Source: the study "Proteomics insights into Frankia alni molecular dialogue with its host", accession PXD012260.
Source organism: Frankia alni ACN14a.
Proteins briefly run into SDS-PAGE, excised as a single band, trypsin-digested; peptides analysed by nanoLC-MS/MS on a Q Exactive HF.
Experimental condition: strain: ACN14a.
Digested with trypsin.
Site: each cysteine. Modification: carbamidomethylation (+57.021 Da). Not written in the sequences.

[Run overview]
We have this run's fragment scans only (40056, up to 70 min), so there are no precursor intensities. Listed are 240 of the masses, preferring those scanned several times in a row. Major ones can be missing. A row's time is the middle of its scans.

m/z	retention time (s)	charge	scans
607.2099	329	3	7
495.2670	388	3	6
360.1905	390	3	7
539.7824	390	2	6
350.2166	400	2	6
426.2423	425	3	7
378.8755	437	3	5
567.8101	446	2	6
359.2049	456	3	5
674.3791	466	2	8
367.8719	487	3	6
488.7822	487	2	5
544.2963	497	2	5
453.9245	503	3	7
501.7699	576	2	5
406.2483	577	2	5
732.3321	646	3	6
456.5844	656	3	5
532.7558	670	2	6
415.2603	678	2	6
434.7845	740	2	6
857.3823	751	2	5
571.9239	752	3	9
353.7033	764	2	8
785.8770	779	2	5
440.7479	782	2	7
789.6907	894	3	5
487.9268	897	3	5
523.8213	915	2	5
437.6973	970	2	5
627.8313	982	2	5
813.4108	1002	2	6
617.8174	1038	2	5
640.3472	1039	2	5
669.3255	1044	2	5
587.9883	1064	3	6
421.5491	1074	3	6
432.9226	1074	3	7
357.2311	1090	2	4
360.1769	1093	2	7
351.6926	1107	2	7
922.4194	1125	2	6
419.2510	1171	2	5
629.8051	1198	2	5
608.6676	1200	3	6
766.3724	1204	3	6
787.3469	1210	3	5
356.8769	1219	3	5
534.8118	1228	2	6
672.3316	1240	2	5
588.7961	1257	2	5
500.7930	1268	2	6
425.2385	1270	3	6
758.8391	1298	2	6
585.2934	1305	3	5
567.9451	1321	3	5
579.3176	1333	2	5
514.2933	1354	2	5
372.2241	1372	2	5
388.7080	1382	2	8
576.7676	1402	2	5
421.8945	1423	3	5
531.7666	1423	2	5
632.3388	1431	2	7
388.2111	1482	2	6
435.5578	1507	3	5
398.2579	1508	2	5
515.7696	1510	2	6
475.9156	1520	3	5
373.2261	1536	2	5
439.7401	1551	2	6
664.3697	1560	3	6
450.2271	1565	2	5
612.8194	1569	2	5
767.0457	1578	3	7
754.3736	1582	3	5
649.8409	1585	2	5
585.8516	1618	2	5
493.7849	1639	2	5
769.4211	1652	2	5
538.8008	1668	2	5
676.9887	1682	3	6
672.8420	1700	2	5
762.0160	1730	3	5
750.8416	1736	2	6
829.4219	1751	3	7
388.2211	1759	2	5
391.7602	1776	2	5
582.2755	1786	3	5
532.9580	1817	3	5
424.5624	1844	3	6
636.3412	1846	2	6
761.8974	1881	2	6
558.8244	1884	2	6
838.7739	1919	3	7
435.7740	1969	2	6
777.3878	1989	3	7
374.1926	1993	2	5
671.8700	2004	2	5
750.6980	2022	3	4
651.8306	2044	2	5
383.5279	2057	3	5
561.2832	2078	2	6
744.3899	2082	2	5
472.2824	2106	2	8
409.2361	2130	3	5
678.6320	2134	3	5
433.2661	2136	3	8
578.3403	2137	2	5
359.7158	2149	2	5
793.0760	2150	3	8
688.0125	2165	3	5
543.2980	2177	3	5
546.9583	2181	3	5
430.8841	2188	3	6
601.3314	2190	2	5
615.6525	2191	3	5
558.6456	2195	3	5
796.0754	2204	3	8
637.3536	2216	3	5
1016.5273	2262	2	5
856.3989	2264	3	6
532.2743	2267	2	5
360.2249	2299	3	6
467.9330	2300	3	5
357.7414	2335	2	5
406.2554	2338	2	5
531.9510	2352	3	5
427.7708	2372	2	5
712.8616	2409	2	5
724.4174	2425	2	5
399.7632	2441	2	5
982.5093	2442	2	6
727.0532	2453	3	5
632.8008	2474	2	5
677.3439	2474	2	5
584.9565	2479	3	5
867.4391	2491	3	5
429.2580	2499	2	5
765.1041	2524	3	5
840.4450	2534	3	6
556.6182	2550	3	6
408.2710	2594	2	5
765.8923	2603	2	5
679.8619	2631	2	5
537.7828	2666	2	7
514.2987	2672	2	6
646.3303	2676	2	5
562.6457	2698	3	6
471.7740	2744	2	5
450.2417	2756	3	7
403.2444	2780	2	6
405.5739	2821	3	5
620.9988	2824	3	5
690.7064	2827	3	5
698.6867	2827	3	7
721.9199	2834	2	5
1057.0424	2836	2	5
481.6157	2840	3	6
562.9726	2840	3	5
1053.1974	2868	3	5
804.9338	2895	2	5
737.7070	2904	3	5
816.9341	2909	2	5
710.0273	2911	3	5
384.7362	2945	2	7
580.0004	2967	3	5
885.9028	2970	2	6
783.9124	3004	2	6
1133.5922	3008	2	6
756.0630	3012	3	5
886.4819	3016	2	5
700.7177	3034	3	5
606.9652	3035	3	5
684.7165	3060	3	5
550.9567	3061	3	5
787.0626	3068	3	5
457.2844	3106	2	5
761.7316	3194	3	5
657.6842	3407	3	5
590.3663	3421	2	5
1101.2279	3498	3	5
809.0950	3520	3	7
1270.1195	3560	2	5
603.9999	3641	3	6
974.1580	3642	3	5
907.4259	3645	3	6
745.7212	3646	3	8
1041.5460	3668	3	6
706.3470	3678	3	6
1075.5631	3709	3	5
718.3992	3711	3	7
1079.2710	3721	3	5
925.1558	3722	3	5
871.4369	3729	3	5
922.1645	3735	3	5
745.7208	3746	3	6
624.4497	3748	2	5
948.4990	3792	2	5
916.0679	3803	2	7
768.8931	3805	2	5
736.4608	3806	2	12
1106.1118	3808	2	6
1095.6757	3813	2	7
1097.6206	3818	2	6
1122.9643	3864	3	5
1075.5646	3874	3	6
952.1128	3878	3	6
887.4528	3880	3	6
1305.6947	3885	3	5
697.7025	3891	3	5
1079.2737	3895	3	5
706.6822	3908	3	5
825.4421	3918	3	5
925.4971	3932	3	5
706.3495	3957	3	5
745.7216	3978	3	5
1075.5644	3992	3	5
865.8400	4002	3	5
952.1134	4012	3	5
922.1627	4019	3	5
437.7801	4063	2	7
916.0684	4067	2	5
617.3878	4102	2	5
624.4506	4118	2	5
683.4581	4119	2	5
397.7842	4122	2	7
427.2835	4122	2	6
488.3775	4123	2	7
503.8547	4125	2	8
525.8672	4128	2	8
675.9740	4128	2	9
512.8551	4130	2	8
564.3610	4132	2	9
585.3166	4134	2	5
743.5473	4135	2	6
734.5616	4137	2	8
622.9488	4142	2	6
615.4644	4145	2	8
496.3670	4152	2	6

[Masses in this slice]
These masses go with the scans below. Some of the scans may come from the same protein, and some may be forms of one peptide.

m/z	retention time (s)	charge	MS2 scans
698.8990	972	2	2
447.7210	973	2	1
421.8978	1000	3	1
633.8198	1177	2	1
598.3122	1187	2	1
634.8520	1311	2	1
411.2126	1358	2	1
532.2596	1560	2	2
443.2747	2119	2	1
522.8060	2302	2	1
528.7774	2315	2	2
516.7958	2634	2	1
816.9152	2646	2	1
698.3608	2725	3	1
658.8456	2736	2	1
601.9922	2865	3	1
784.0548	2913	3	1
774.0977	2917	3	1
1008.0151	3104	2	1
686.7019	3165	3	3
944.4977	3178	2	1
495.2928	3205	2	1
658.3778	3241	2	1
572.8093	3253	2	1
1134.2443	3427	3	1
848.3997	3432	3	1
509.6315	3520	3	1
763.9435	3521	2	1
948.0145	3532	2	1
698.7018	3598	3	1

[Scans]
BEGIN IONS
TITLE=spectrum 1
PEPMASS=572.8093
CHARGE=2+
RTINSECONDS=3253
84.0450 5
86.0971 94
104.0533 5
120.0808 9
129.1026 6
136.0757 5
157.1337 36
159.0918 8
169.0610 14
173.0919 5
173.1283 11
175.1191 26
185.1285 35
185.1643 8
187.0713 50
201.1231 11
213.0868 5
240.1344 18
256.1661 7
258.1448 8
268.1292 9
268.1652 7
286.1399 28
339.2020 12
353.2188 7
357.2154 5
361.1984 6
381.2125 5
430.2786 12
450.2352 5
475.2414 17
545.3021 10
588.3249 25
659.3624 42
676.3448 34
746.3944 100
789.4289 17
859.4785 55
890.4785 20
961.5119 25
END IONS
Peak annotations:
  175.1191 y1
  361.1984 y2
  475.2414 y3
  588.3249 y4
  659.3624 y5
  746.3944 y6
  859.4785 y7
  187.0713 b2
  286.1399 b3
  169.0610 b2-H2O
  268.1292 b3-H2O
  381.2125 b4-H2O
  258.1448 a3
  173.1283 int(LS-CO)
  201.1231 int(LS)
  84.0450 imm E-H2O
  86.0971 imm L/I
  159.0918 imm W
Proposed sequence: EGVLSALNWR
Chance of being right: 0.99
Source protein: Helicase (FRAAL0248, Q0RU19)
Likely co-fragmented peptide: ALATIMDAIAR, charge 2, m/z 573.32; its peaks: b2 185.1285, b3 256.1661, b4 357.2154, y4 430.2786, y5 545.3021, y6 676.3448, y7 789.4289, y8 890.4785, y9 961.5119

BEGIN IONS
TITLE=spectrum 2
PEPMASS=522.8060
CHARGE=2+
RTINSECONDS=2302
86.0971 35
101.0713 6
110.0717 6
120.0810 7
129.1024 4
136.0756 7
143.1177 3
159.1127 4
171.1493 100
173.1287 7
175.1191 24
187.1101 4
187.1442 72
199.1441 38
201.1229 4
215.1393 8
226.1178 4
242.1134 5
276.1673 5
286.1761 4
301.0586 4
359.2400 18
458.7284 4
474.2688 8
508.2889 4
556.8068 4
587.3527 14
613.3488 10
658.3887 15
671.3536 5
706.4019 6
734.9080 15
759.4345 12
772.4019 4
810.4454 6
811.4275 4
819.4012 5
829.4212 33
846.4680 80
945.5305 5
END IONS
Peak annotations:
  175.1191 y1
  359.2400 y3
  474.2688 y4
  587.3527 y5
  658.3887 y6
  759.4345 y7
  846.4680 y8
  945.5305 y9
  199.1441 b2
  286.1761 b3
  171.1493 a2
  86.0971 imm L/I
Proposed sequence: VVSTALDLAR
Chance of being right: 0.99
Source protein: Helicase (FRAAL0248, Q0RU19)
Likely co-fragmented peptide: TIGTYLYGR, charge 2, m/z 522.28; its peaks: b2 215.1393, y4 508.2889, y5 671.3536, y6 772.4019, y7 829.4212

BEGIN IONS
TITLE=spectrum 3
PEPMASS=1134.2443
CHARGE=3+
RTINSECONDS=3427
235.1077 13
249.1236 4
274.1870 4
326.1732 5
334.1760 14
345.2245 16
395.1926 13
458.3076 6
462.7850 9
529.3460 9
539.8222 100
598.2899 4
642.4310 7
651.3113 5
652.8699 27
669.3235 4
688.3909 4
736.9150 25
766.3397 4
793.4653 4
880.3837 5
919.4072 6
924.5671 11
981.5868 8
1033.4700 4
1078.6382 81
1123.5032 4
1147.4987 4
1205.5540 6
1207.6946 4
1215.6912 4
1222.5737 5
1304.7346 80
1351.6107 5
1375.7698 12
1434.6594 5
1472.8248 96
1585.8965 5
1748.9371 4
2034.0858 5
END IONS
Peak annotations:
  274.1870 y2
  345.2245 y3
  458.3076 y4
  529.3460 y5
  642.4310 y6
  924.5671 y9
  462.7850 y9²⁺
  981.5868 y10
  1078.6382 y11
  539.8222 y11²⁺
  1304.7346 y13
  652.8699 y13²⁺
  1375.7698 y14
  688.3909 y14²⁺
  1472.8248 y15
  736.9150 y15²⁺
  1585.8965 y16
  793.4653 y16²⁺
  235.1077 b2
  334.1760 b3
  598.2899 b5
  669.3235 b6
  1123.5032 b11
  1222.5737 b12
  1351.6107 b13
  651.3113 b6-H2O
  766.3397 b7-NH3
  880.3837 b9-NH3
  1205.5540 b12-NH3
  1434.6594 b14-H2O
  249.1236 int(TF)
  326.1732 int(PEV)
  395.1926 int(PAPE)
Proposed sequence: AYVYTANGGPEVETFTDLPAPEPGPGQLAIAVR
Chance of being right: 0.99
Source protein: Zinc-binding NADP-dependent dehydrogenase (FRAAL4847, Q0RGA1)

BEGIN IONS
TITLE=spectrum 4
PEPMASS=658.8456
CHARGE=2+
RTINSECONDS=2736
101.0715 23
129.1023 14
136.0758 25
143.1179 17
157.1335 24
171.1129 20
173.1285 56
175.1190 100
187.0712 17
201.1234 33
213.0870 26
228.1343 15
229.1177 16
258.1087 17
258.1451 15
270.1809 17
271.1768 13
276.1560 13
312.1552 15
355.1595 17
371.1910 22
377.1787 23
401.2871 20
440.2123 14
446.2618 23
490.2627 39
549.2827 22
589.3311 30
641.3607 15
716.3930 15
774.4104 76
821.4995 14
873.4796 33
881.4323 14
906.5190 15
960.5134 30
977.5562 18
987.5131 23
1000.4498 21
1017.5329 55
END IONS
Peak annotations:
  175.1190 y1
  377.1787 y3
  490.2627 y4
  589.3311 y5
  774.4104 y7
  873.4796 y8
  960.5134 y9
  1017.5329 y10
  187.0712 b2
  258.1451 int(LGS)
Proposed sequence: ADLGSVNAVLSDR
Chance of being right: 0.99
Source protein: Helicase (FRAAL0248, Q0RU19)

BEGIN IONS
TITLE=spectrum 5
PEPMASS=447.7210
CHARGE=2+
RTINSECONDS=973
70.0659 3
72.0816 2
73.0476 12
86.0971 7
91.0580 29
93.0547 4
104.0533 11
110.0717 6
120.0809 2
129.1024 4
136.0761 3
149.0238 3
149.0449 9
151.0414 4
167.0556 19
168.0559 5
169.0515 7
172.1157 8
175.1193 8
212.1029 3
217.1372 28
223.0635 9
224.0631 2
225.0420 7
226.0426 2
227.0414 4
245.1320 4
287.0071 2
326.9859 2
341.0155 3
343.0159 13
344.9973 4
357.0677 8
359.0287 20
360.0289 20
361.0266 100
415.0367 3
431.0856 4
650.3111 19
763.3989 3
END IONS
Peak annotations:
  175.1193 y1
  650.3111 y6
  763.3989 y7
  245.1320 b2
  217.1372 a2
  86.0971 imm L/I
  104.0533 imm M
Proposed sequence: MLGSTTER
Chance of being right: 0.90
Source protein: Helicase (FRAAL0248, Q0RU19)

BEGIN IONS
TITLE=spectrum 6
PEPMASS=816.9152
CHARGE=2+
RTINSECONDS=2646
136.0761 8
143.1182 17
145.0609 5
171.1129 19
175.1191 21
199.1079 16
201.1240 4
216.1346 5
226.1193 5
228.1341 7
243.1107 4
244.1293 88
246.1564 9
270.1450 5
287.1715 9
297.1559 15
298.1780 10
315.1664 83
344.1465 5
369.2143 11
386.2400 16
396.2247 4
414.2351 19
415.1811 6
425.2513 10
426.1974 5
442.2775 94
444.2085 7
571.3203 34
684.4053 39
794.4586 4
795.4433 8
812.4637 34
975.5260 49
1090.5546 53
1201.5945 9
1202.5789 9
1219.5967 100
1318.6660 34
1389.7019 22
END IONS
Peak annotations:
  175.1191 y1
  246.1564 y2
  442.2775 y4
  571.3203 y5
  684.4053 y6
  812.4637 y7
  975.5260 y8
  1090.5546 y9
  1219.5967 y10
  1318.6660 y11
  1389.7019 y12
  145.0609 b2
  244.1293 b3
  315.1664 b4
  414.2351 b5
  425.2513 y4-NH3
  794.4586 y7-H2O
  795.4433 y7-NH3
  1201.5945 y10-H2O
  1202.5789 y10-NH3
  226.1193 b3-H2O
  297.1559 b4-H2O
  396.2247 b5-H2O
  216.1346 a3
  287.1715 a4
  386.2400 a5
  143.1182 int(VA-CO)
  171.1129 int(VA)
  228.1341 int(GVA)
  344.1465 int(VED)
  415.1811 int(AVED)
  136.0761 imm Y
Proposed sequence: SGVAVEDYQLEPVAR
Chance of being right: 0.99
Source protein: Helicase (FRAAL0248, Q0RU19)

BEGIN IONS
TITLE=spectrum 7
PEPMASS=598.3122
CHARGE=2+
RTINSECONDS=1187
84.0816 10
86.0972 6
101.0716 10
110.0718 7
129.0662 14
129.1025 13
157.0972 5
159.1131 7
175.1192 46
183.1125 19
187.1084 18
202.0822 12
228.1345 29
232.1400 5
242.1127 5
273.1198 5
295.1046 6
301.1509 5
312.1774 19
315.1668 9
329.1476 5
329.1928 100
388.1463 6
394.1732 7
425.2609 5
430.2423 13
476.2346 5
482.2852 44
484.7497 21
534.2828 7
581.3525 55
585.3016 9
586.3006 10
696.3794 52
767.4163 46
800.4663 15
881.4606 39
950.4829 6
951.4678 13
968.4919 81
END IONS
Peak annotations:
  175.1192 y1
  312.1774 y2
  425.2609 y3
  482.2852 y4
  581.3525 y5
  696.3794 y6
  767.4163 y7
  881.4606 y8
  968.4919 y9
  484.7497 y9²⁺
  534.2828 y10²⁺
  129.0662 b2
  228.1345 b3
  315.1668 b4
  950.4829 y9-H2O
  951.4678 y9-NH3
  476.2346 y9-NH3²⁺
  101.0716 a2
  129.1025 int(VG-CO)
  157.0972 int(VG)
  159.1131 int(VS-CO)
  187.1084 int(VS)
  202.0822 int(SN)
  273.1198 int(SNA)
  301.1509 int(VSN)
  388.1463 int(SNAD)
  86.0972 imm L/I
  110.0718 imm H
Proposed sequence: GAVSNADVGLHR
Chance of being right: 0.99
Source protein: Helicase (FRAAL0248, Q0RU19)

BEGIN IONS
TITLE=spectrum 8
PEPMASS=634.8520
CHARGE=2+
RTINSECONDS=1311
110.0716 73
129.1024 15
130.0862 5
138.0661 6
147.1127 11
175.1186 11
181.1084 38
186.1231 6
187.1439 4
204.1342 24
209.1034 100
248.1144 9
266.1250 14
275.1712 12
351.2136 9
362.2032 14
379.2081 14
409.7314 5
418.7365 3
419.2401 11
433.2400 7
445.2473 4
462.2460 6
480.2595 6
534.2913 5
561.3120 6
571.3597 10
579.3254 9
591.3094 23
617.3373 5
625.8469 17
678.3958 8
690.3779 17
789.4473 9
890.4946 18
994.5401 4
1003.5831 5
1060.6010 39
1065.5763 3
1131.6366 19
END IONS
Peak annotations:
  147.1127 y1
  204.1342 y2
  275.1712 y3
  362.2032 y4
  433.2400 y5
  534.2913 y6
  591.3094 y7
  690.3779 y8
  789.4473 y9
  890.4946 y10
  1003.5831 y11
  1060.6010 y12
  1131.6366 y13
  209.1034 b2
  266.1250 b3
  379.2081 b4
  480.2595 b5
  579.3254 b6
  678.3958 b7
  418.7365 b9²⁺
  994.5401 b11
  1065.5763 b12
  129.1024 y1-H2O
  130.0862 y1-NH3
  186.1231 y2-H2O
  248.1144 b3-H2O
  462.2460 b5-H2O
  561.3120 b6-H2O
  409.7314 b9-H2O²⁺
  445.2473 b10-H2O²⁺
  181.1084 a2
  351.2136 a4
  625.8469 prec-H2O²⁺
  110.0716 imm H
Proposed sequence: HAGLTVVGTASAGK
Chance of being right: 0.99
Source protein: Zinc-binding NADP-dependent dehydrogenase (FRAAL4847, Q0RGA1)

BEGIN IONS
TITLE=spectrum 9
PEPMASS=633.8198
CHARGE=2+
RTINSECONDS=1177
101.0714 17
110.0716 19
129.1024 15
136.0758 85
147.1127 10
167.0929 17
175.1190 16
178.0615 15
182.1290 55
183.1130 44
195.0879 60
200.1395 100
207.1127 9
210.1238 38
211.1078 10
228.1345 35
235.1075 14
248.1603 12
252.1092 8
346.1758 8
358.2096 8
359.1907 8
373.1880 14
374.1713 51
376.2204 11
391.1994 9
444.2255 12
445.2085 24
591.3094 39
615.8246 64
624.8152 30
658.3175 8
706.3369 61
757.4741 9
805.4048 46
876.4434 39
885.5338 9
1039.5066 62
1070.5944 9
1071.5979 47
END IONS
Peak annotations:
  147.1127 y1
  248.1603 y2
  376.2204 y3
  591.3094 y5
  706.3369 y6
  805.4048 y7
  876.4434 y8
  1039.5066 y9
  228.1345 b2
  391.1994 b3
  129.1024 y1-H2O
  358.2096 y3-H2O
  359.1907 y3-NH3
  210.1238 b2-H2O
  211.1078 b2-NH3
  373.1880 b3-H2O
  374.1713 b3-NH3
  444.2255 b4-H2O
  445.2085 b4-NH3
  658.3175 b6-H2O
  101.0714 a1
  200.1395 a2
  624.8152 prec-H2O²⁺
  207.1127 int(YA-CO)
  235.1075 int(YA)
  136.0758 imm Y
Proposed sequence: QVYAVDSQQTK
Chance of being right: 0.99
Source protein: Helicase (FRAAL0248, Q0RU19)

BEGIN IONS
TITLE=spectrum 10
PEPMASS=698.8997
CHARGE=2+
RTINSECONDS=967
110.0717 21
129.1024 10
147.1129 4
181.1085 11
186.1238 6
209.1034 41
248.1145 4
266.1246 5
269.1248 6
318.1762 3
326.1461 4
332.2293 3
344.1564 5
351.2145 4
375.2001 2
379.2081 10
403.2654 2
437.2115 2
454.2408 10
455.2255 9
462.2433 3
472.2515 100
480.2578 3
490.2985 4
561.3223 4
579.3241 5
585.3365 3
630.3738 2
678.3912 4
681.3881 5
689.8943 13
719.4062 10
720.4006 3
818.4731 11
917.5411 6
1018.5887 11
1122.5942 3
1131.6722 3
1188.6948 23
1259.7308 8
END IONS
Relative to scan 8, the neutral mass is about 128.10 Da heavier. Shared peaks include that scan's b2, b3, b4, b5, b6, b7 and y1. Moved by the same mass: scan 8's y2 to 332.2293 (y3 here), y3 to 403.2654 (y4 here), y4 to 490.2985 (y5 here), y7 to 719.4062 (y8 here), y8 to 818.4731 (y9 here).
Peak annotations:
  147.1129 y1
  332.2293 y3
  403.2654 y4
  490.2985 y5
  719.4062 y8
  818.4731 y9
  917.5411 y10
  1018.5887 y11
  1131.6722 y12
  1188.6948 y13
  1259.7308 y14
  630.3738 y14²⁺
  209.1034 b2
  266.1246 b3
  379.2081 b4
  480.2578 b5
  579.3241 b6
  678.3912 b7
  1122.5942 b13
  129.1024 y1-H2O
  248.1145 b3-H2O
  462.2433 b5-H2O
  181.1085 a2
  351.2145 a4
  689.8943 prec-H2O²⁺
  186.1238 int(GK)
  110.0717 imm H
Proposed sequence: HAGLTVVGTASAGKK
Chance of being right: 0.99
Source protein: Zinc-binding NADP-dependent dehydrogenase (FRAAL4847, Q0RGA1)

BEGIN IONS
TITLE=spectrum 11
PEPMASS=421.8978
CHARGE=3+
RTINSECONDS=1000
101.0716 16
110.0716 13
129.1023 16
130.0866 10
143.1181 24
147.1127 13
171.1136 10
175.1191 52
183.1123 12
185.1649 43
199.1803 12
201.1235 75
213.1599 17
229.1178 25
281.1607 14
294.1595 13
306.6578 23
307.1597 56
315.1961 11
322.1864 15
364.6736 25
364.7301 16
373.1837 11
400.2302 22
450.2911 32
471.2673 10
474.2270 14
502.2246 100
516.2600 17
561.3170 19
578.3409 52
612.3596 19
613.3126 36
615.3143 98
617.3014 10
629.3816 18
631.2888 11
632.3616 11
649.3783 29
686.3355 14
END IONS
Peak annotations:
  147.1127 y1
  578.3409 y4
  649.3783 y5
  373.1837 b3
  502.2246 b4
  615.3143 b5
  129.1023 y1-H2O
  130.0866 y1-NH3
  561.3170 y4-NH3
  281.1607 y4-NH3²⁺
  474.2270 a4
  101.0716 imm Q
Proposed sequence: SREELAQFRK
Chance of being right: 0.99
Source protein: Helicase (FRAAL0248, Q0RU19)

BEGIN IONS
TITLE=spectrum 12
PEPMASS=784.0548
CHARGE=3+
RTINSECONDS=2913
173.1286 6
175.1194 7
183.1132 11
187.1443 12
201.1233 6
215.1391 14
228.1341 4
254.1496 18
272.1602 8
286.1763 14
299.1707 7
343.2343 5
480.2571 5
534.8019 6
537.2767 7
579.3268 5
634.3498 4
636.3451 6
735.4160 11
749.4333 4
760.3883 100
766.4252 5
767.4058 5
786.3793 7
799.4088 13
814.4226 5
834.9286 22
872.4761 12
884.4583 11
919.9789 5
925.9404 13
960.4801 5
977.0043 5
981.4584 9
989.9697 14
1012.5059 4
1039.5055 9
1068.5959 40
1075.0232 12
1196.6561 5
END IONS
Peak annotations:
  175.1194 y1
  480.2571 y4
  537.2767 y5
  636.3451 y6
  749.4333 y7
  760.3883 y13²⁺
  925.9404 y16²⁺
  989.9697 y17²⁺
  1039.5055 y18²⁺
  1075.0232 y19²⁺
  201.1233 b2
  272.1602 b3
  981.4584 y17-NH3²⁺
  183.1132 b2-H2O
  254.1496 b3-H2O
  173.1286 a2
  228.1341 int(VQ)
  299.1707 int(AVQ)
Proposed sequence: VTAVQTDDPRCEEVLVGAFSR with an M+1 precursor
Chance of being right: 0.99
Source protein: Helicase (FRAAL0248, Q0RU19)

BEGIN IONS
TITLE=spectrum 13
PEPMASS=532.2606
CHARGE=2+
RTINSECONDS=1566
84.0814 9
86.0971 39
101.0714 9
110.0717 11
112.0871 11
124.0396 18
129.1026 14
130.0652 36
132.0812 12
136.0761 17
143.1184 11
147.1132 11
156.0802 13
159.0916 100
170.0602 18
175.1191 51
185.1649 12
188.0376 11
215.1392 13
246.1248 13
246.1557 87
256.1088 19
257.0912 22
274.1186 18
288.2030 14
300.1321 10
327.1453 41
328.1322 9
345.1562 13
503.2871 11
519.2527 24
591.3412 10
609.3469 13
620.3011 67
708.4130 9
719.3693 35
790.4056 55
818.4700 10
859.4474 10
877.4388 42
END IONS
Peak annotations:
  175.1191 y1
  246.1557 y2
  519.2527 y5
  620.3011 y6
  719.3693 y7
  790.4056 y8
  877.4388 y9
  274.1186 b2
  345.1562 b3
  256.1088 b2-H2O
  327.1453 b3-H2O
  246.1248 a2
  112.0871 imm R-NH3
  159.0916 imm W
Proposed sequence: WSAVTSADAR
Chance of being right: 0.99
Source protein: Helicase (FRAAL0248, Q0RU19)

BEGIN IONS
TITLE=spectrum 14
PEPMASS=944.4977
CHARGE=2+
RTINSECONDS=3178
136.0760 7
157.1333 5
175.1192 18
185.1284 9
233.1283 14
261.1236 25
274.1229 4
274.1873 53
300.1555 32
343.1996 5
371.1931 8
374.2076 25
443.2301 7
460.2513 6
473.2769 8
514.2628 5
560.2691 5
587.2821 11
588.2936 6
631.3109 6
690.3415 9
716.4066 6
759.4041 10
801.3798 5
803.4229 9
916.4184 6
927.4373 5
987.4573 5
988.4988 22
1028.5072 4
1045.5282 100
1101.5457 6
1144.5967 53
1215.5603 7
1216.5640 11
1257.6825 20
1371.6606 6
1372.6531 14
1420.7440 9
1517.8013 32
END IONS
Peak annotations:
  175.1192 y1
  274.1873 y2
  460.2513 y4
  690.3415 y6
  803.4229 y7
  988.4988 y9
  1045.5282 y10
  1144.5967 y11
  1257.6825 y12
  1420.7440 y13
  1517.8013 y14
  759.4041 y14²⁺
  185.1284 b2
  300.1555 b3
  371.1931 b4
  631.3109 b6
  443.2301 y4-NH3
  1028.5072 y10-NH3
  514.2628 y10-H2O²⁺
  157.1333 a2
  343.1996 a4
  233.1283 int(PY-CO)
  261.1236 int(PY)
  374.2076 int(PYL)
  473.2769 int(PYLV)
  136.0760 imm Y
Proposed sequence: LADAPYLVGGQLTEADVR
Chance of being right: 0.99
Source protein: Glutathione S-transferase enzyme with thioredoxin-like domain (FRAAL4133, Q0RI96)

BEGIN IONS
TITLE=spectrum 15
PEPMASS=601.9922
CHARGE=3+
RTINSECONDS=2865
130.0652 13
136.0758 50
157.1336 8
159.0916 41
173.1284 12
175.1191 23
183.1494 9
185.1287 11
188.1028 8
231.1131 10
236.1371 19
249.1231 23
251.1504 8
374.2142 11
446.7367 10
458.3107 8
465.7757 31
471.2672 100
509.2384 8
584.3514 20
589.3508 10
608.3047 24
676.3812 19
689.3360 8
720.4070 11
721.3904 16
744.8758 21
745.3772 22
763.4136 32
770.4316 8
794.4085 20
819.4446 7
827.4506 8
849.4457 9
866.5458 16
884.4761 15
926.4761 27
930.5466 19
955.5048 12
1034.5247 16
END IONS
Peak annotations:
  175.1191 y1
  374.2142 y4
  471.2672 y5
  236.1371 y5²⁺
  584.3514 y6
  770.4316 y7
  827.4506 y8
  884.4761 y9
  955.5048 y10
  251.1504 b2
  509.2384 b4
  608.3047 b5
  721.3904 b6
  849.4457 b7
  1034.5247 b10
  159.0916 imm W
Proposed sequence: LHEEVLQAGGWLPAAGR
Chance of being right: 0.90
Source protein: Helicase (FRAAL0248, Q0RU19)

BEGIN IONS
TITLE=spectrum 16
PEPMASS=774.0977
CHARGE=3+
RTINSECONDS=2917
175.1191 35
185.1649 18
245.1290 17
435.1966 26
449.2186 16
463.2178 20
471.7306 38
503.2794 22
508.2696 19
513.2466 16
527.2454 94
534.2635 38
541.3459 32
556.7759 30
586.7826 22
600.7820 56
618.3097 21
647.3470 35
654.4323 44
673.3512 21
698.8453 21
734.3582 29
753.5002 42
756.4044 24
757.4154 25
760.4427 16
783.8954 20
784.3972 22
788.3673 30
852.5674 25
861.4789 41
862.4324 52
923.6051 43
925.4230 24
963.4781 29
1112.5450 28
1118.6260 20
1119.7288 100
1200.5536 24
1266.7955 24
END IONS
Peak annotations:
  175.1191 y1
  541.3459 y5
  654.4323 y6
  753.5002 y7
  852.5674 y8
  923.6051 y9
  1119.7288 y11
  1266.7955 y12
  435.1966 b3
  788.3673 b6
  925.4230 b7
  463.2178 b7²⁺
  527.2454 b8²⁺
  1200.5536 b9
  600.7820 b9²⁺
  698.8453 b11²⁺
  734.3582 b12²⁺
  783.8954 b13²⁺
  245.1290 int(FP)
  784.3972 b13²⁺ isotope
Proposed sequence: YRDPQQHQFPVAVVLVVPAR with an M+1 precursor
Chance of being right: 0.99
Source protein: Helicase (FRAAL0248, Q0RU19)

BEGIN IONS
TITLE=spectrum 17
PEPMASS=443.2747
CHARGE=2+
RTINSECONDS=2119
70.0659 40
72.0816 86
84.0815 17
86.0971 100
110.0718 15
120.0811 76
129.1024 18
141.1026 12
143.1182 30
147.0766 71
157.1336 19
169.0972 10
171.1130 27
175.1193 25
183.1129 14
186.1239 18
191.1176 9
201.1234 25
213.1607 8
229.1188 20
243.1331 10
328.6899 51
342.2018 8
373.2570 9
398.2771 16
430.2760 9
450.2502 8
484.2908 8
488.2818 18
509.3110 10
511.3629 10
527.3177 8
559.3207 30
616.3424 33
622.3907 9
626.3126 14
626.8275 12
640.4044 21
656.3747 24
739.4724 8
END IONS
Peak annotations:
  147.0766 y2
  186.1239 b2
  398.2771 b4
  511.3629 b5
  640.4044 b6
  739.4724 b7
  169.0972 b2-NH3
  622.3907 b6-H2O
  342.2018 int(VIE)
  72.0816 imm V
  84.0815 imm K-NH3
  86.0971 imm L/I
Proposed sequence: GKIVIEVAG
Chance of being right: 0.99
Source protein: Zinc-binding NADP-dependent dehydrogenase (FRAAL4847, Q0RGA1)
Likely co-fragmented peptide: LDPADVVR, charge 2, m/z 442.75; its peaks: y1 175.1193, b2 229.1188, y3 373.2570, y4 488.2818, y5 559.3207, y6 656.3747

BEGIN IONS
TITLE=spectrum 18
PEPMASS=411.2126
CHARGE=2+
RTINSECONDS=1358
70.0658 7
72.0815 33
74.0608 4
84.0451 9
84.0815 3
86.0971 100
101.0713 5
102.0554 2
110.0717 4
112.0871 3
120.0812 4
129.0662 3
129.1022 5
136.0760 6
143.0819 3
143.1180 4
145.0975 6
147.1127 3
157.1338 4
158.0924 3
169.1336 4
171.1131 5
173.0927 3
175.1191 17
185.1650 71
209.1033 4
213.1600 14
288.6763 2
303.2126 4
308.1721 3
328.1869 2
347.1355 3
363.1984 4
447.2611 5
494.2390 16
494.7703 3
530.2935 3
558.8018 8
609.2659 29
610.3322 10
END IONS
Peak annotations:
  175.1191 y1
  363.1984 y3
  494.2390 y4
  609.2659 y5
  213.1600 b2
  328.1869 b3
  158.0924 y1-NH3
  185.1650 a2
  72.0815 imm V
  74.0608 imm T
  86.0971 imm L/I
  112.0871 imm R-NH3
Proposed sequence: LVDMSTR
Chance of being right: 0.98
Source protein: Helicase (FRAAL0248, Q0RU19)

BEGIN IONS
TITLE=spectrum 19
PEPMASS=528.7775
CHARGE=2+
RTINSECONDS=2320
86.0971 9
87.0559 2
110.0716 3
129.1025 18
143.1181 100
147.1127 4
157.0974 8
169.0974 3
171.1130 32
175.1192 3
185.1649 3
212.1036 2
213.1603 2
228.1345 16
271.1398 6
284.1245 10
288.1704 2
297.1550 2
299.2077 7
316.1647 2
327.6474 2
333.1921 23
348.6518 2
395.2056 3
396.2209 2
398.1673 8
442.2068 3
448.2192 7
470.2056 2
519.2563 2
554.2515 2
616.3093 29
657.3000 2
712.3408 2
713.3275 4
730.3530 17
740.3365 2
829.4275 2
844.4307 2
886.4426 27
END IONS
Peak annotations:
  147.1127 y1
  333.1921 y2
  448.2192 y3
  519.2563 y4
  616.3093 y5
  730.3530 y6
  829.4275 y7
  886.4426 y8
  171.1130 b2
  228.1345 b3
  129.1025 y1-H2O
  316.1647 y2-NH3
  712.3408 y6-H2O
  713.3275 y6-NH3
  143.1181 a2
  157.0974 int(VG)
  169.0974 int(PA)
  212.1036 int(NP)
  271.1398 int(GVN)
  284.1245 int(PAD)
  398.1673 int(NPAD)
  470.2056 int(PADW)
  87.0559 imm N
Proposed sequence: AVGVNPADWK
Chance of being right: 0.99
Source protein: Zinc-binding NADP-dependent dehydrogenase (FRAAL4847, Q0RGA1)

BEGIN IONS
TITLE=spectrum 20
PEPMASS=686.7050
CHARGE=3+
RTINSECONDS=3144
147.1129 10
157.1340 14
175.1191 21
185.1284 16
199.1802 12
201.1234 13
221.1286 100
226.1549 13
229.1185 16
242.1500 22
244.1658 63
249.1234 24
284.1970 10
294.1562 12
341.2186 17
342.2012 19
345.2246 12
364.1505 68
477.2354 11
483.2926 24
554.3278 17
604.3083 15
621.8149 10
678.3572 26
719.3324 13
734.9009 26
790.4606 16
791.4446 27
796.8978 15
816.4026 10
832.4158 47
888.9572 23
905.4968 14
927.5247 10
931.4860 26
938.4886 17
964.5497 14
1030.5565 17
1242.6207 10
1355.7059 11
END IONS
Peak annotations:
  147.1129 y1
  244.1658 y2
  483.2926 y5
  242.1500 y5²⁺
  554.3278 y6
  790.4606 y8
  927.5247 y9
  1242.6207 y12
  621.8149 y12²⁺
  1355.7059 y13
  678.3572 y13²⁺
  734.9009 y14²⁺
  791.4446 y15²⁺
  905.4968 y17²⁺
  249.1234 b2
  364.1505 b3
  477.2354 b4
  226.1549 y2-H2O
  221.1286 a2
  201.1234 int(DL-CO)
  229.1185 int(DL)
  342.2012 int(DLL)
Proposed sequence: TFDLLILDEAHHVAPAAPK
Chance of being right: 0.99
Source protein: Helicase (FRAAL0248, Q0RU19)
Likely co-fragmented peptide: GAIVVVLDSGDGLR, charge 2, m/z 685.89; its peaks: y1 175.1191, b4 341.2186, y3 345.2246, y6 604.3083, y7 719.3324, y8 832.4158, y9 931.4860, y10 1030.5565

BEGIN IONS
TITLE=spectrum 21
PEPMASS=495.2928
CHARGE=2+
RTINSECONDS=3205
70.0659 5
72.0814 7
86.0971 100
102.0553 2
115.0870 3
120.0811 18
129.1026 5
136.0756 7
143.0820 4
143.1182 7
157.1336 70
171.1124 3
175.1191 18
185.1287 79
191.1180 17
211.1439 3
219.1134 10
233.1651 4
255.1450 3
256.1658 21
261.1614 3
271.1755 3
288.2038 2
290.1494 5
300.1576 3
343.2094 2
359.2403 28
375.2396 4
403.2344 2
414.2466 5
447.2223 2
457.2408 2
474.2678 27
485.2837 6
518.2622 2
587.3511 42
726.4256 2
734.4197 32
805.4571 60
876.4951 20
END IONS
Peak annotations:
  175.1191 y1
  288.2038 y2
  359.2403 y3
  474.2678 y4
  587.3511 y5
  734.4197 y6
  805.4571 y7
  876.4951 y8
  185.1287 b2
  256.1658 b3
  403.2344 b4
  271.1755 y2-NH3
  457.2408 y4-NH3
  157.1336 a2
  375.2396 a4
  115.0870 int(AA-CO)
  143.0820 int(AA)
  191.1180 int(AF-CO)
  219.1134 int(AF)
  233.1651 int(FL-CO)
  261.1614 int(FL)
  290.1494 int(AAF)
  300.1576 int(LDA)
  447.2223 int(AFLD)
  86.0971 imm L/I
  120.0811 imm F
Proposed sequence: LAAFLDAIR
Chance of being right: 0.99
Source protein: Helicase (FRAAL0248, Q0RU19)

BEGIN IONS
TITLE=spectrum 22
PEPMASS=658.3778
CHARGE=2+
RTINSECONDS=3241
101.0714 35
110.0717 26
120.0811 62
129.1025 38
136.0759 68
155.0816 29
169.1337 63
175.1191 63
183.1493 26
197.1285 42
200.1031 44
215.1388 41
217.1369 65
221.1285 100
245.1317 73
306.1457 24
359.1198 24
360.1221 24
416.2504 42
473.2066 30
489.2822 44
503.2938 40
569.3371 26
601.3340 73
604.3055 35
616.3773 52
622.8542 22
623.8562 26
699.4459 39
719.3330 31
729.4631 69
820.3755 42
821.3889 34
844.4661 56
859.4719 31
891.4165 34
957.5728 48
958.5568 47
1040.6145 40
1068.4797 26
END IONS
Peak annotations:
  699.4459 y7
  859.4719 y8
  958.5568 y9
  245.1317 b2
  129.1025 y1-H2O
  217.1369 a2
Proposed sequence: IMIVCPAGLTLK
Chance of being right: 0.90
Source protein: Helicase (FRAAL0248, Q0RU19)
Likely co-fragmented peptide: LPM(ox)DILLAGVTR, charge 2, m/z 657.88; its peaks: y1 175.1191, b4 473.2066, y5 503.2938, y6 616.3773, y7 729.4631, y9 957.5728

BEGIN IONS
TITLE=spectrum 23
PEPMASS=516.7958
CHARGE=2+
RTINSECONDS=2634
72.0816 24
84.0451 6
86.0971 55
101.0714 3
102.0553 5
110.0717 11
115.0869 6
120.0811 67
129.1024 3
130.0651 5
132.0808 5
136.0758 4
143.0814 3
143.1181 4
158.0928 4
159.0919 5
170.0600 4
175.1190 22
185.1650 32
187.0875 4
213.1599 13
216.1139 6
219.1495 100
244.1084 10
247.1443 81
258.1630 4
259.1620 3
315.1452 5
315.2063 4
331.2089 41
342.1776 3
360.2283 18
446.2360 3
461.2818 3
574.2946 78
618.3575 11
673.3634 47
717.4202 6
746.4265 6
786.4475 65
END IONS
Peak annotations:
  175.1190 y1
  331.2089 y3
  446.2360 y4
  574.2946 y6
  673.3634 y7
  786.4475 y8
  247.1443 b2
  360.2283 b3
  158.0928 y1-NH3
  219.1495 a2
  185.1650 int(VL-CO)
  213.1599 int(VL)
  72.0816 imm V
  86.0971 imm L/I
  120.0811 imm F
Proposed sequence: FVLVGADGVR
Chance of being right: 0.99
Source protein: Helicase (FRAAL0248, Q0RU19)

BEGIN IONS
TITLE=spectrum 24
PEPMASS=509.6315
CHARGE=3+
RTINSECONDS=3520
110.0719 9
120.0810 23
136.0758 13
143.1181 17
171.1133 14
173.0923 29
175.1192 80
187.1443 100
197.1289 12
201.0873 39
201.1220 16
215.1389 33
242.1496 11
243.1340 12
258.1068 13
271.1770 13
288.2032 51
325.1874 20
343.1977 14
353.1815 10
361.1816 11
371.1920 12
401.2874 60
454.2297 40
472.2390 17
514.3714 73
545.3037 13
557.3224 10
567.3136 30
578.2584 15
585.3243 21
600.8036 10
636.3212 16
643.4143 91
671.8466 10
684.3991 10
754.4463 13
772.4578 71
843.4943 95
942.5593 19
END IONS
Peak annotations:
  175.1192 y1
  288.2032 y2
  401.2874 y3
  514.3714 y4
  643.4143 y5
  772.4578 y6
  843.4943 y7
  942.5593 y8
  215.1389 b2
  472.2390 b5
  585.3243 b6
  684.3991 b7
  271.1770 y2-NH3
  754.4463 y6-H2O
  197.1289 b2-H2O
  454.2297 b5-H2O
  567.3136 b6-H2O
  187.1443 a2
  143.1181 int(GL-CO)
  171.1133 int(GL)
  173.0923 int(EA-CO)
  201.0873 int(EA)
  242.1496 int(AGL)
  243.1340 int(IE)
  258.1068 int(EAG)
  371.1920 int(IEAG)
Proposed sequence: TIEAGLVAEELLLR
Chance of being right: 0.99
Source protein: Helicase (FRAAL0248, Q0RU19)

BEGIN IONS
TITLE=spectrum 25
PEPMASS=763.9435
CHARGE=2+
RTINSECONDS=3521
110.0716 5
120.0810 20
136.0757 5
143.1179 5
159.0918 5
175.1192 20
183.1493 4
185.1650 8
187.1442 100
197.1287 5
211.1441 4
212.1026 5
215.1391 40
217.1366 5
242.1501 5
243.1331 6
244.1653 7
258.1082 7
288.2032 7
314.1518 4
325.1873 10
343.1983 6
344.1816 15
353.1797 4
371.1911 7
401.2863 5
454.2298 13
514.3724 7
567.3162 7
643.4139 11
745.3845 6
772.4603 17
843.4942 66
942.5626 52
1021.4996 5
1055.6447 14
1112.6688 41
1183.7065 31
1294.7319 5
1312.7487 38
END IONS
The same neutral mass as scan 24, in a different charge state and at about the same time. Shared peaks include that scan's y1, y2, y3, y4, y5, y6, y7 and y8.
Peak annotations:
  175.1192 y1
  288.2032 y2
  401.2863 y3
  514.3724 y4
  643.4139 y5
  772.4603 y6
  843.4942 y7
  942.5626 y8
  1055.6447 y9
  1112.6688 y10
  1183.7065 y11
  1312.7487 y12
  215.1391 b2
  344.1816 b3
  1294.7319 y12-H2O
  197.1287 b2-H2O
  454.2298 b5-H2O
  567.3162 b6-H2O
  187.1442 a2
  242.1501 int(AGL)
  243.1331 int(IE)
  258.1082 int(EAG)
  371.1911 int(IEAG)
Proposed sequence: TIEAGLVAEELLLR
Chance of being right: 0.99
Source protein: Helicase (FRAAL0248, Q0RU19)

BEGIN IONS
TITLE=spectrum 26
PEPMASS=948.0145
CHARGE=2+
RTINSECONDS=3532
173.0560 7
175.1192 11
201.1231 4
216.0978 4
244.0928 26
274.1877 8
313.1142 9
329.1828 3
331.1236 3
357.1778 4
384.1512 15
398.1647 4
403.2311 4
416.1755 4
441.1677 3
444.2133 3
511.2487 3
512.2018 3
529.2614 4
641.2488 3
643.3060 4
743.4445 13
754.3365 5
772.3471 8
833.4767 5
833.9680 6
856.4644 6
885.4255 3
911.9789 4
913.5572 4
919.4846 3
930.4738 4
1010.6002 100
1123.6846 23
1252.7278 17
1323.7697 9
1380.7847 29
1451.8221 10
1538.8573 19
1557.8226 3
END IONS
Peak annotations:
  175.1192 y1
  274.1877 y2
  403.2311 y3
  743.4445 y7
  1010.6002 y10
  1123.6846 y11
  1252.7278 y12
  1323.7697 y13
  1380.7847 y14
  1451.8221 y15
  1538.8573 y16
  173.0560 b2
  244.0928 b3
  357.1778 b4
  444.2133 b5
  643.3060 b8
  772.3471 b9
  885.4255 b10
  754.3365 b9-H2O
  216.0978 a3
  329.1828 a4
  201.1231 int(IS)
Proposed sequence: DGAISAGAELPGIGALVEVR
Chance of being right: 0.99
Source protein: Helicase (FRAAL0248, Q0RU19)

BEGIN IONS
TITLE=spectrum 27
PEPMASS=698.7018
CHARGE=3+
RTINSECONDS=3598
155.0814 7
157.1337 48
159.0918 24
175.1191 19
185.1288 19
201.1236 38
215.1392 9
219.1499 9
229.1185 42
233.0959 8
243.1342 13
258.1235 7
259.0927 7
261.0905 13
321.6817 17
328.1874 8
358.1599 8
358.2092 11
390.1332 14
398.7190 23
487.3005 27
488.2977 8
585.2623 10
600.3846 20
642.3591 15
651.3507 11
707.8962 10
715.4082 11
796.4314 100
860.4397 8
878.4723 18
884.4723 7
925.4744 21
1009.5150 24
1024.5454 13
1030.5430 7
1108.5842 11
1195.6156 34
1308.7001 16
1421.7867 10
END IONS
Peak annotations:
  175.1191 y1
  642.3591 y6
  321.6817 y6²⁺
  796.4314 y8
  398.7190 y8²⁺
  925.4744 y9
  1024.5454 y10
  229.1185 b2
  328.1874 b3
  884.4723 b9
  201.1236 a2
  155.0814 int(PG)
  258.1235 int(AW)
  159.0918 imm W
Proposed sequence: DLVESLGVAWVEPGPGVVDR
Chance of being right: 0.90
Source protein: Zinc-binding NADP-dependent dehydrogenase (FRAAL4847, Q0RGA1)

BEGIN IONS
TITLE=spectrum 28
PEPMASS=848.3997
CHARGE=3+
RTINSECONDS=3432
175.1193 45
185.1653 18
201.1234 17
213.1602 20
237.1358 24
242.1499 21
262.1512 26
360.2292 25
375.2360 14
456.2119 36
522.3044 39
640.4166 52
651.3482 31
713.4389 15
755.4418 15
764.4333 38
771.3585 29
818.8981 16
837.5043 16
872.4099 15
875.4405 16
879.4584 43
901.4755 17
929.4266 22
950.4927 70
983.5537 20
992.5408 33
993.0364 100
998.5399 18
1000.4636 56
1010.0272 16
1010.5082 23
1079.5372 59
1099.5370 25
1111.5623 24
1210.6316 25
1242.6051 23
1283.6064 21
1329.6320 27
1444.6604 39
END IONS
Peak annotations:
  175.1193 y1
  262.1512 y2
  375.2360 y3
  522.3044 y4
  651.3482 y5
  764.4333 y6
  879.4584 y7
  950.4927 y8
  1079.5372 y9
  1242.6051 y10
  1329.6320 y11
  1444.6604 y12
  771.3585 b7
  872.4099 b8
  929.4266 b9
  1000.4636 b10
  1099.5370 b11
  456.2119 b9-H2O²⁺
  201.1234 int(LS)
Proposed sequence: HFVGSGWTGAVDSYEADLEFLSR
Chance of being right: 0.98
Source protein: Helicase (FRAAL0248, Q0RU19)

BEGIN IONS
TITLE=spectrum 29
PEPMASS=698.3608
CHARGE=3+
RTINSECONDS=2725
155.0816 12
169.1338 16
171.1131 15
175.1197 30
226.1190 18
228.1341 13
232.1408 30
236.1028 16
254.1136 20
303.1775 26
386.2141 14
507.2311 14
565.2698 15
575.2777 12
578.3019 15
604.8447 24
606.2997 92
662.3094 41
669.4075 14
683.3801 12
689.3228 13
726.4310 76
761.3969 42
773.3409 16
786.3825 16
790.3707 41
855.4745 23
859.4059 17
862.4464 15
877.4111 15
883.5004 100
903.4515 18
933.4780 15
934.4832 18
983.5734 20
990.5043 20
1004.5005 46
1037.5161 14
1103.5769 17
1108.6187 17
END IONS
Peak annotations:
  175.1197 y1
  232.1408 y2
  575.2777 y5
  662.3094 y6
  903.4515 y8
  1004.5005 y9
  1103.5769 y10
  507.2311 b6
  606.2997 b7
  877.4111 b10
  990.5043 b11
  773.3409 y7-NH3
  859.4059 b10-H2O
  578.3019 a7
  155.0816 int(GP)
  171.1131 int(AV)
  226.1190 int(GPA)
Proposed sequence: HGSGPAVPSSLVTLQSVEDGR
Chance of being right: 0.99
Source protein: Helicase (FRAAL0248, Q0RU19)
Likely co-fragmented peptide: RGLSVGVVDPQKEPFPLPR, charge 3, m/z 697.73; its peaks: b7 669.4075, y6 726.4310, y7 855.4745, b9 883.5004, y8 983.5734

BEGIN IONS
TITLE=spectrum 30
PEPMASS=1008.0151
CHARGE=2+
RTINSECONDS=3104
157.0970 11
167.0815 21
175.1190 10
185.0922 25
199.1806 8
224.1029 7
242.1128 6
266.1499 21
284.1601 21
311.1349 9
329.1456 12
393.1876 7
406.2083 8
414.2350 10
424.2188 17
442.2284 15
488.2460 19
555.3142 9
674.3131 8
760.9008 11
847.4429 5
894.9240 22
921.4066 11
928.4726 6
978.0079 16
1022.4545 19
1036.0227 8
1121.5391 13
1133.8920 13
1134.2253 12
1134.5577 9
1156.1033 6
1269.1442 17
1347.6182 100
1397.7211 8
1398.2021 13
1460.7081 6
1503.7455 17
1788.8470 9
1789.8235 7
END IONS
Peak annotations:
  175.1190 y1
  488.2460 y4
  921.4066 y9
  1022.4545 y10
  1347.6182 y13
  674.3131 y13²⁺
  1460.7081 y14
  1788.8470 y18
  894.9240 y18²⁺
  555.3142 b6
  199.1806 a2
  157.0970 int(PS-CO)
  167.0815 int(PS-H2O)
  185.0922 int(PS)
  224.1029 int(PSG-H2O)
  242.1128 int(PSG)
  329.1456 int(PSGS)
  442.2284 int(PSGSL)
Proposed sequence: ILPSGSLPEVTGGGFDSPER
Chance of being right: 0.90
Source protein: Helicase (FRAAL0248, Q0RU19)

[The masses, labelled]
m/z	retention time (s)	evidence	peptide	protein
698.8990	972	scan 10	HAGLTVVGTASAGKK	Zinc-binding NADP-dependent dehydrogenase (Q0RGA1)
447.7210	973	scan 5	MLGSTTER	Helicase (Q0RU19)
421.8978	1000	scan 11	SREELAQFRK	Helicase (Q0RU19)
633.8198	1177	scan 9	QVYAVDSQQTK	Helicase (Q0RU19)
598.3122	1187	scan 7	GAVSNADVGLHR	Helicase (Q0RU19)
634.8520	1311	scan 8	HAGLTVVGTASAGK	Zinc-binding NADP-dependent dehydrogenase (Q0RGA1)
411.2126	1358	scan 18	LVDMSTR	Helicase (Q0RU19)
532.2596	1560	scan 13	WSAVTSADAR	Helicase (Q0RU19)
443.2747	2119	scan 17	GKIVIEVAG	Zinc-binding NADP-dependent dehydrogenase (Q0RGA1)
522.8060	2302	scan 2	VVSTALDLAR	Helicase (Q0RU19)
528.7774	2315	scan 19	AVGVNPADWK	Zinc-binding NADP-dependent dehydrogenase (Q0RGA1)
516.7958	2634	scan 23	FVLVGADGVR	Helicase (Q0RU19)
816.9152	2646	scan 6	SGVAVEDYQLEPVAR	Helicase (Q0RU19)
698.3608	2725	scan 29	HGSGPAVPSSLVTLQSVEDGR	Helicase (Q0RU19)
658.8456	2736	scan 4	ADLGSVNAVLSDR	Helicase (Q0RU19)
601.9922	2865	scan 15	LHEEVLQAGGWLPAAGR	Helicase (Q0RU19)
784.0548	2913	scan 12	VTAVQTDDPRCEEVLVGAFSR with an M+1 precursor	Helicase (Q0RU19)
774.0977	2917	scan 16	YRDPQQHQFPVAVVLVVPAR with an M+1 precursor	Helicase (Q0RU19)
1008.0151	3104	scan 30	ILPSGSLPEVTGGGFDSPER	Helicase (Q0RU19)
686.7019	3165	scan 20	TFDLLILDEAHHVAPAAPK	Helicase (Q0RU19)
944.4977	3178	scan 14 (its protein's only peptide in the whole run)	LADAPYLVGGQLTEADVR	Glutathione S-transferase enzyme with thioredoxin-like domain (Q0RI96) (rests on one peptide)
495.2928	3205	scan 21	LAAFLDAIR	Helicase (Q0RU19)
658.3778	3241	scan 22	IMIVCPAGLTLK	Helicase (Q0RU19)
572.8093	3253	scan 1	EGVLSALNWR	Helicase (Q0RU19)
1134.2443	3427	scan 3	AYVYTANGGPEVETFTDLPAPEPGPGQLAIAVR	Zinc-binding NADP-dependent dehydrogenase (Q0RGA1)
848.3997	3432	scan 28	HFVGSGWTGAVDSYEADLEFLSR	Helicase (Q0RU19)
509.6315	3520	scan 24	TIEAGLVAEELLLR	Helicase (Q0RU19)
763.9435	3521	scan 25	TIEAGLVAEELLLR	Helicase (Q0RU19)
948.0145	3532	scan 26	DGAISAGAELPGIGALVEVR	Helicase (Q0RU19)
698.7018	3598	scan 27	DLVESLGVAWVEPGPGVVDR	Zinc-binding NADP-dependent dehydrogenase (Q0RGA1)

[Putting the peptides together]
- Scans 1, 2, 4, 5, 6, 7, 9, 11, 12, 13, 15, 16, 18, 20, 21, 22, 23, 24, 25, 26, 28, 29 and 30: 22 peptides of Helicase (FRAAL0248, Q0RU19). These scans cover residues 40-47, 52-71, 99-119, 136-174, 182-196, 216-229, 235-246, 318-347, 717-739, 749-761, 825-834, 924-930, 934-993, 1034-1043, 1100-1109 and 1136-1155 of its 1159 residues.
- Scans 3, 8, 10, 17, 19 and 27: 6 peptides of Zinc-binding NADP-dependent dehydrogenase (FRAAL4847, Q0RGA1). These scans cover residues 11-53, 172-206 and 314-322 of its 322 residues.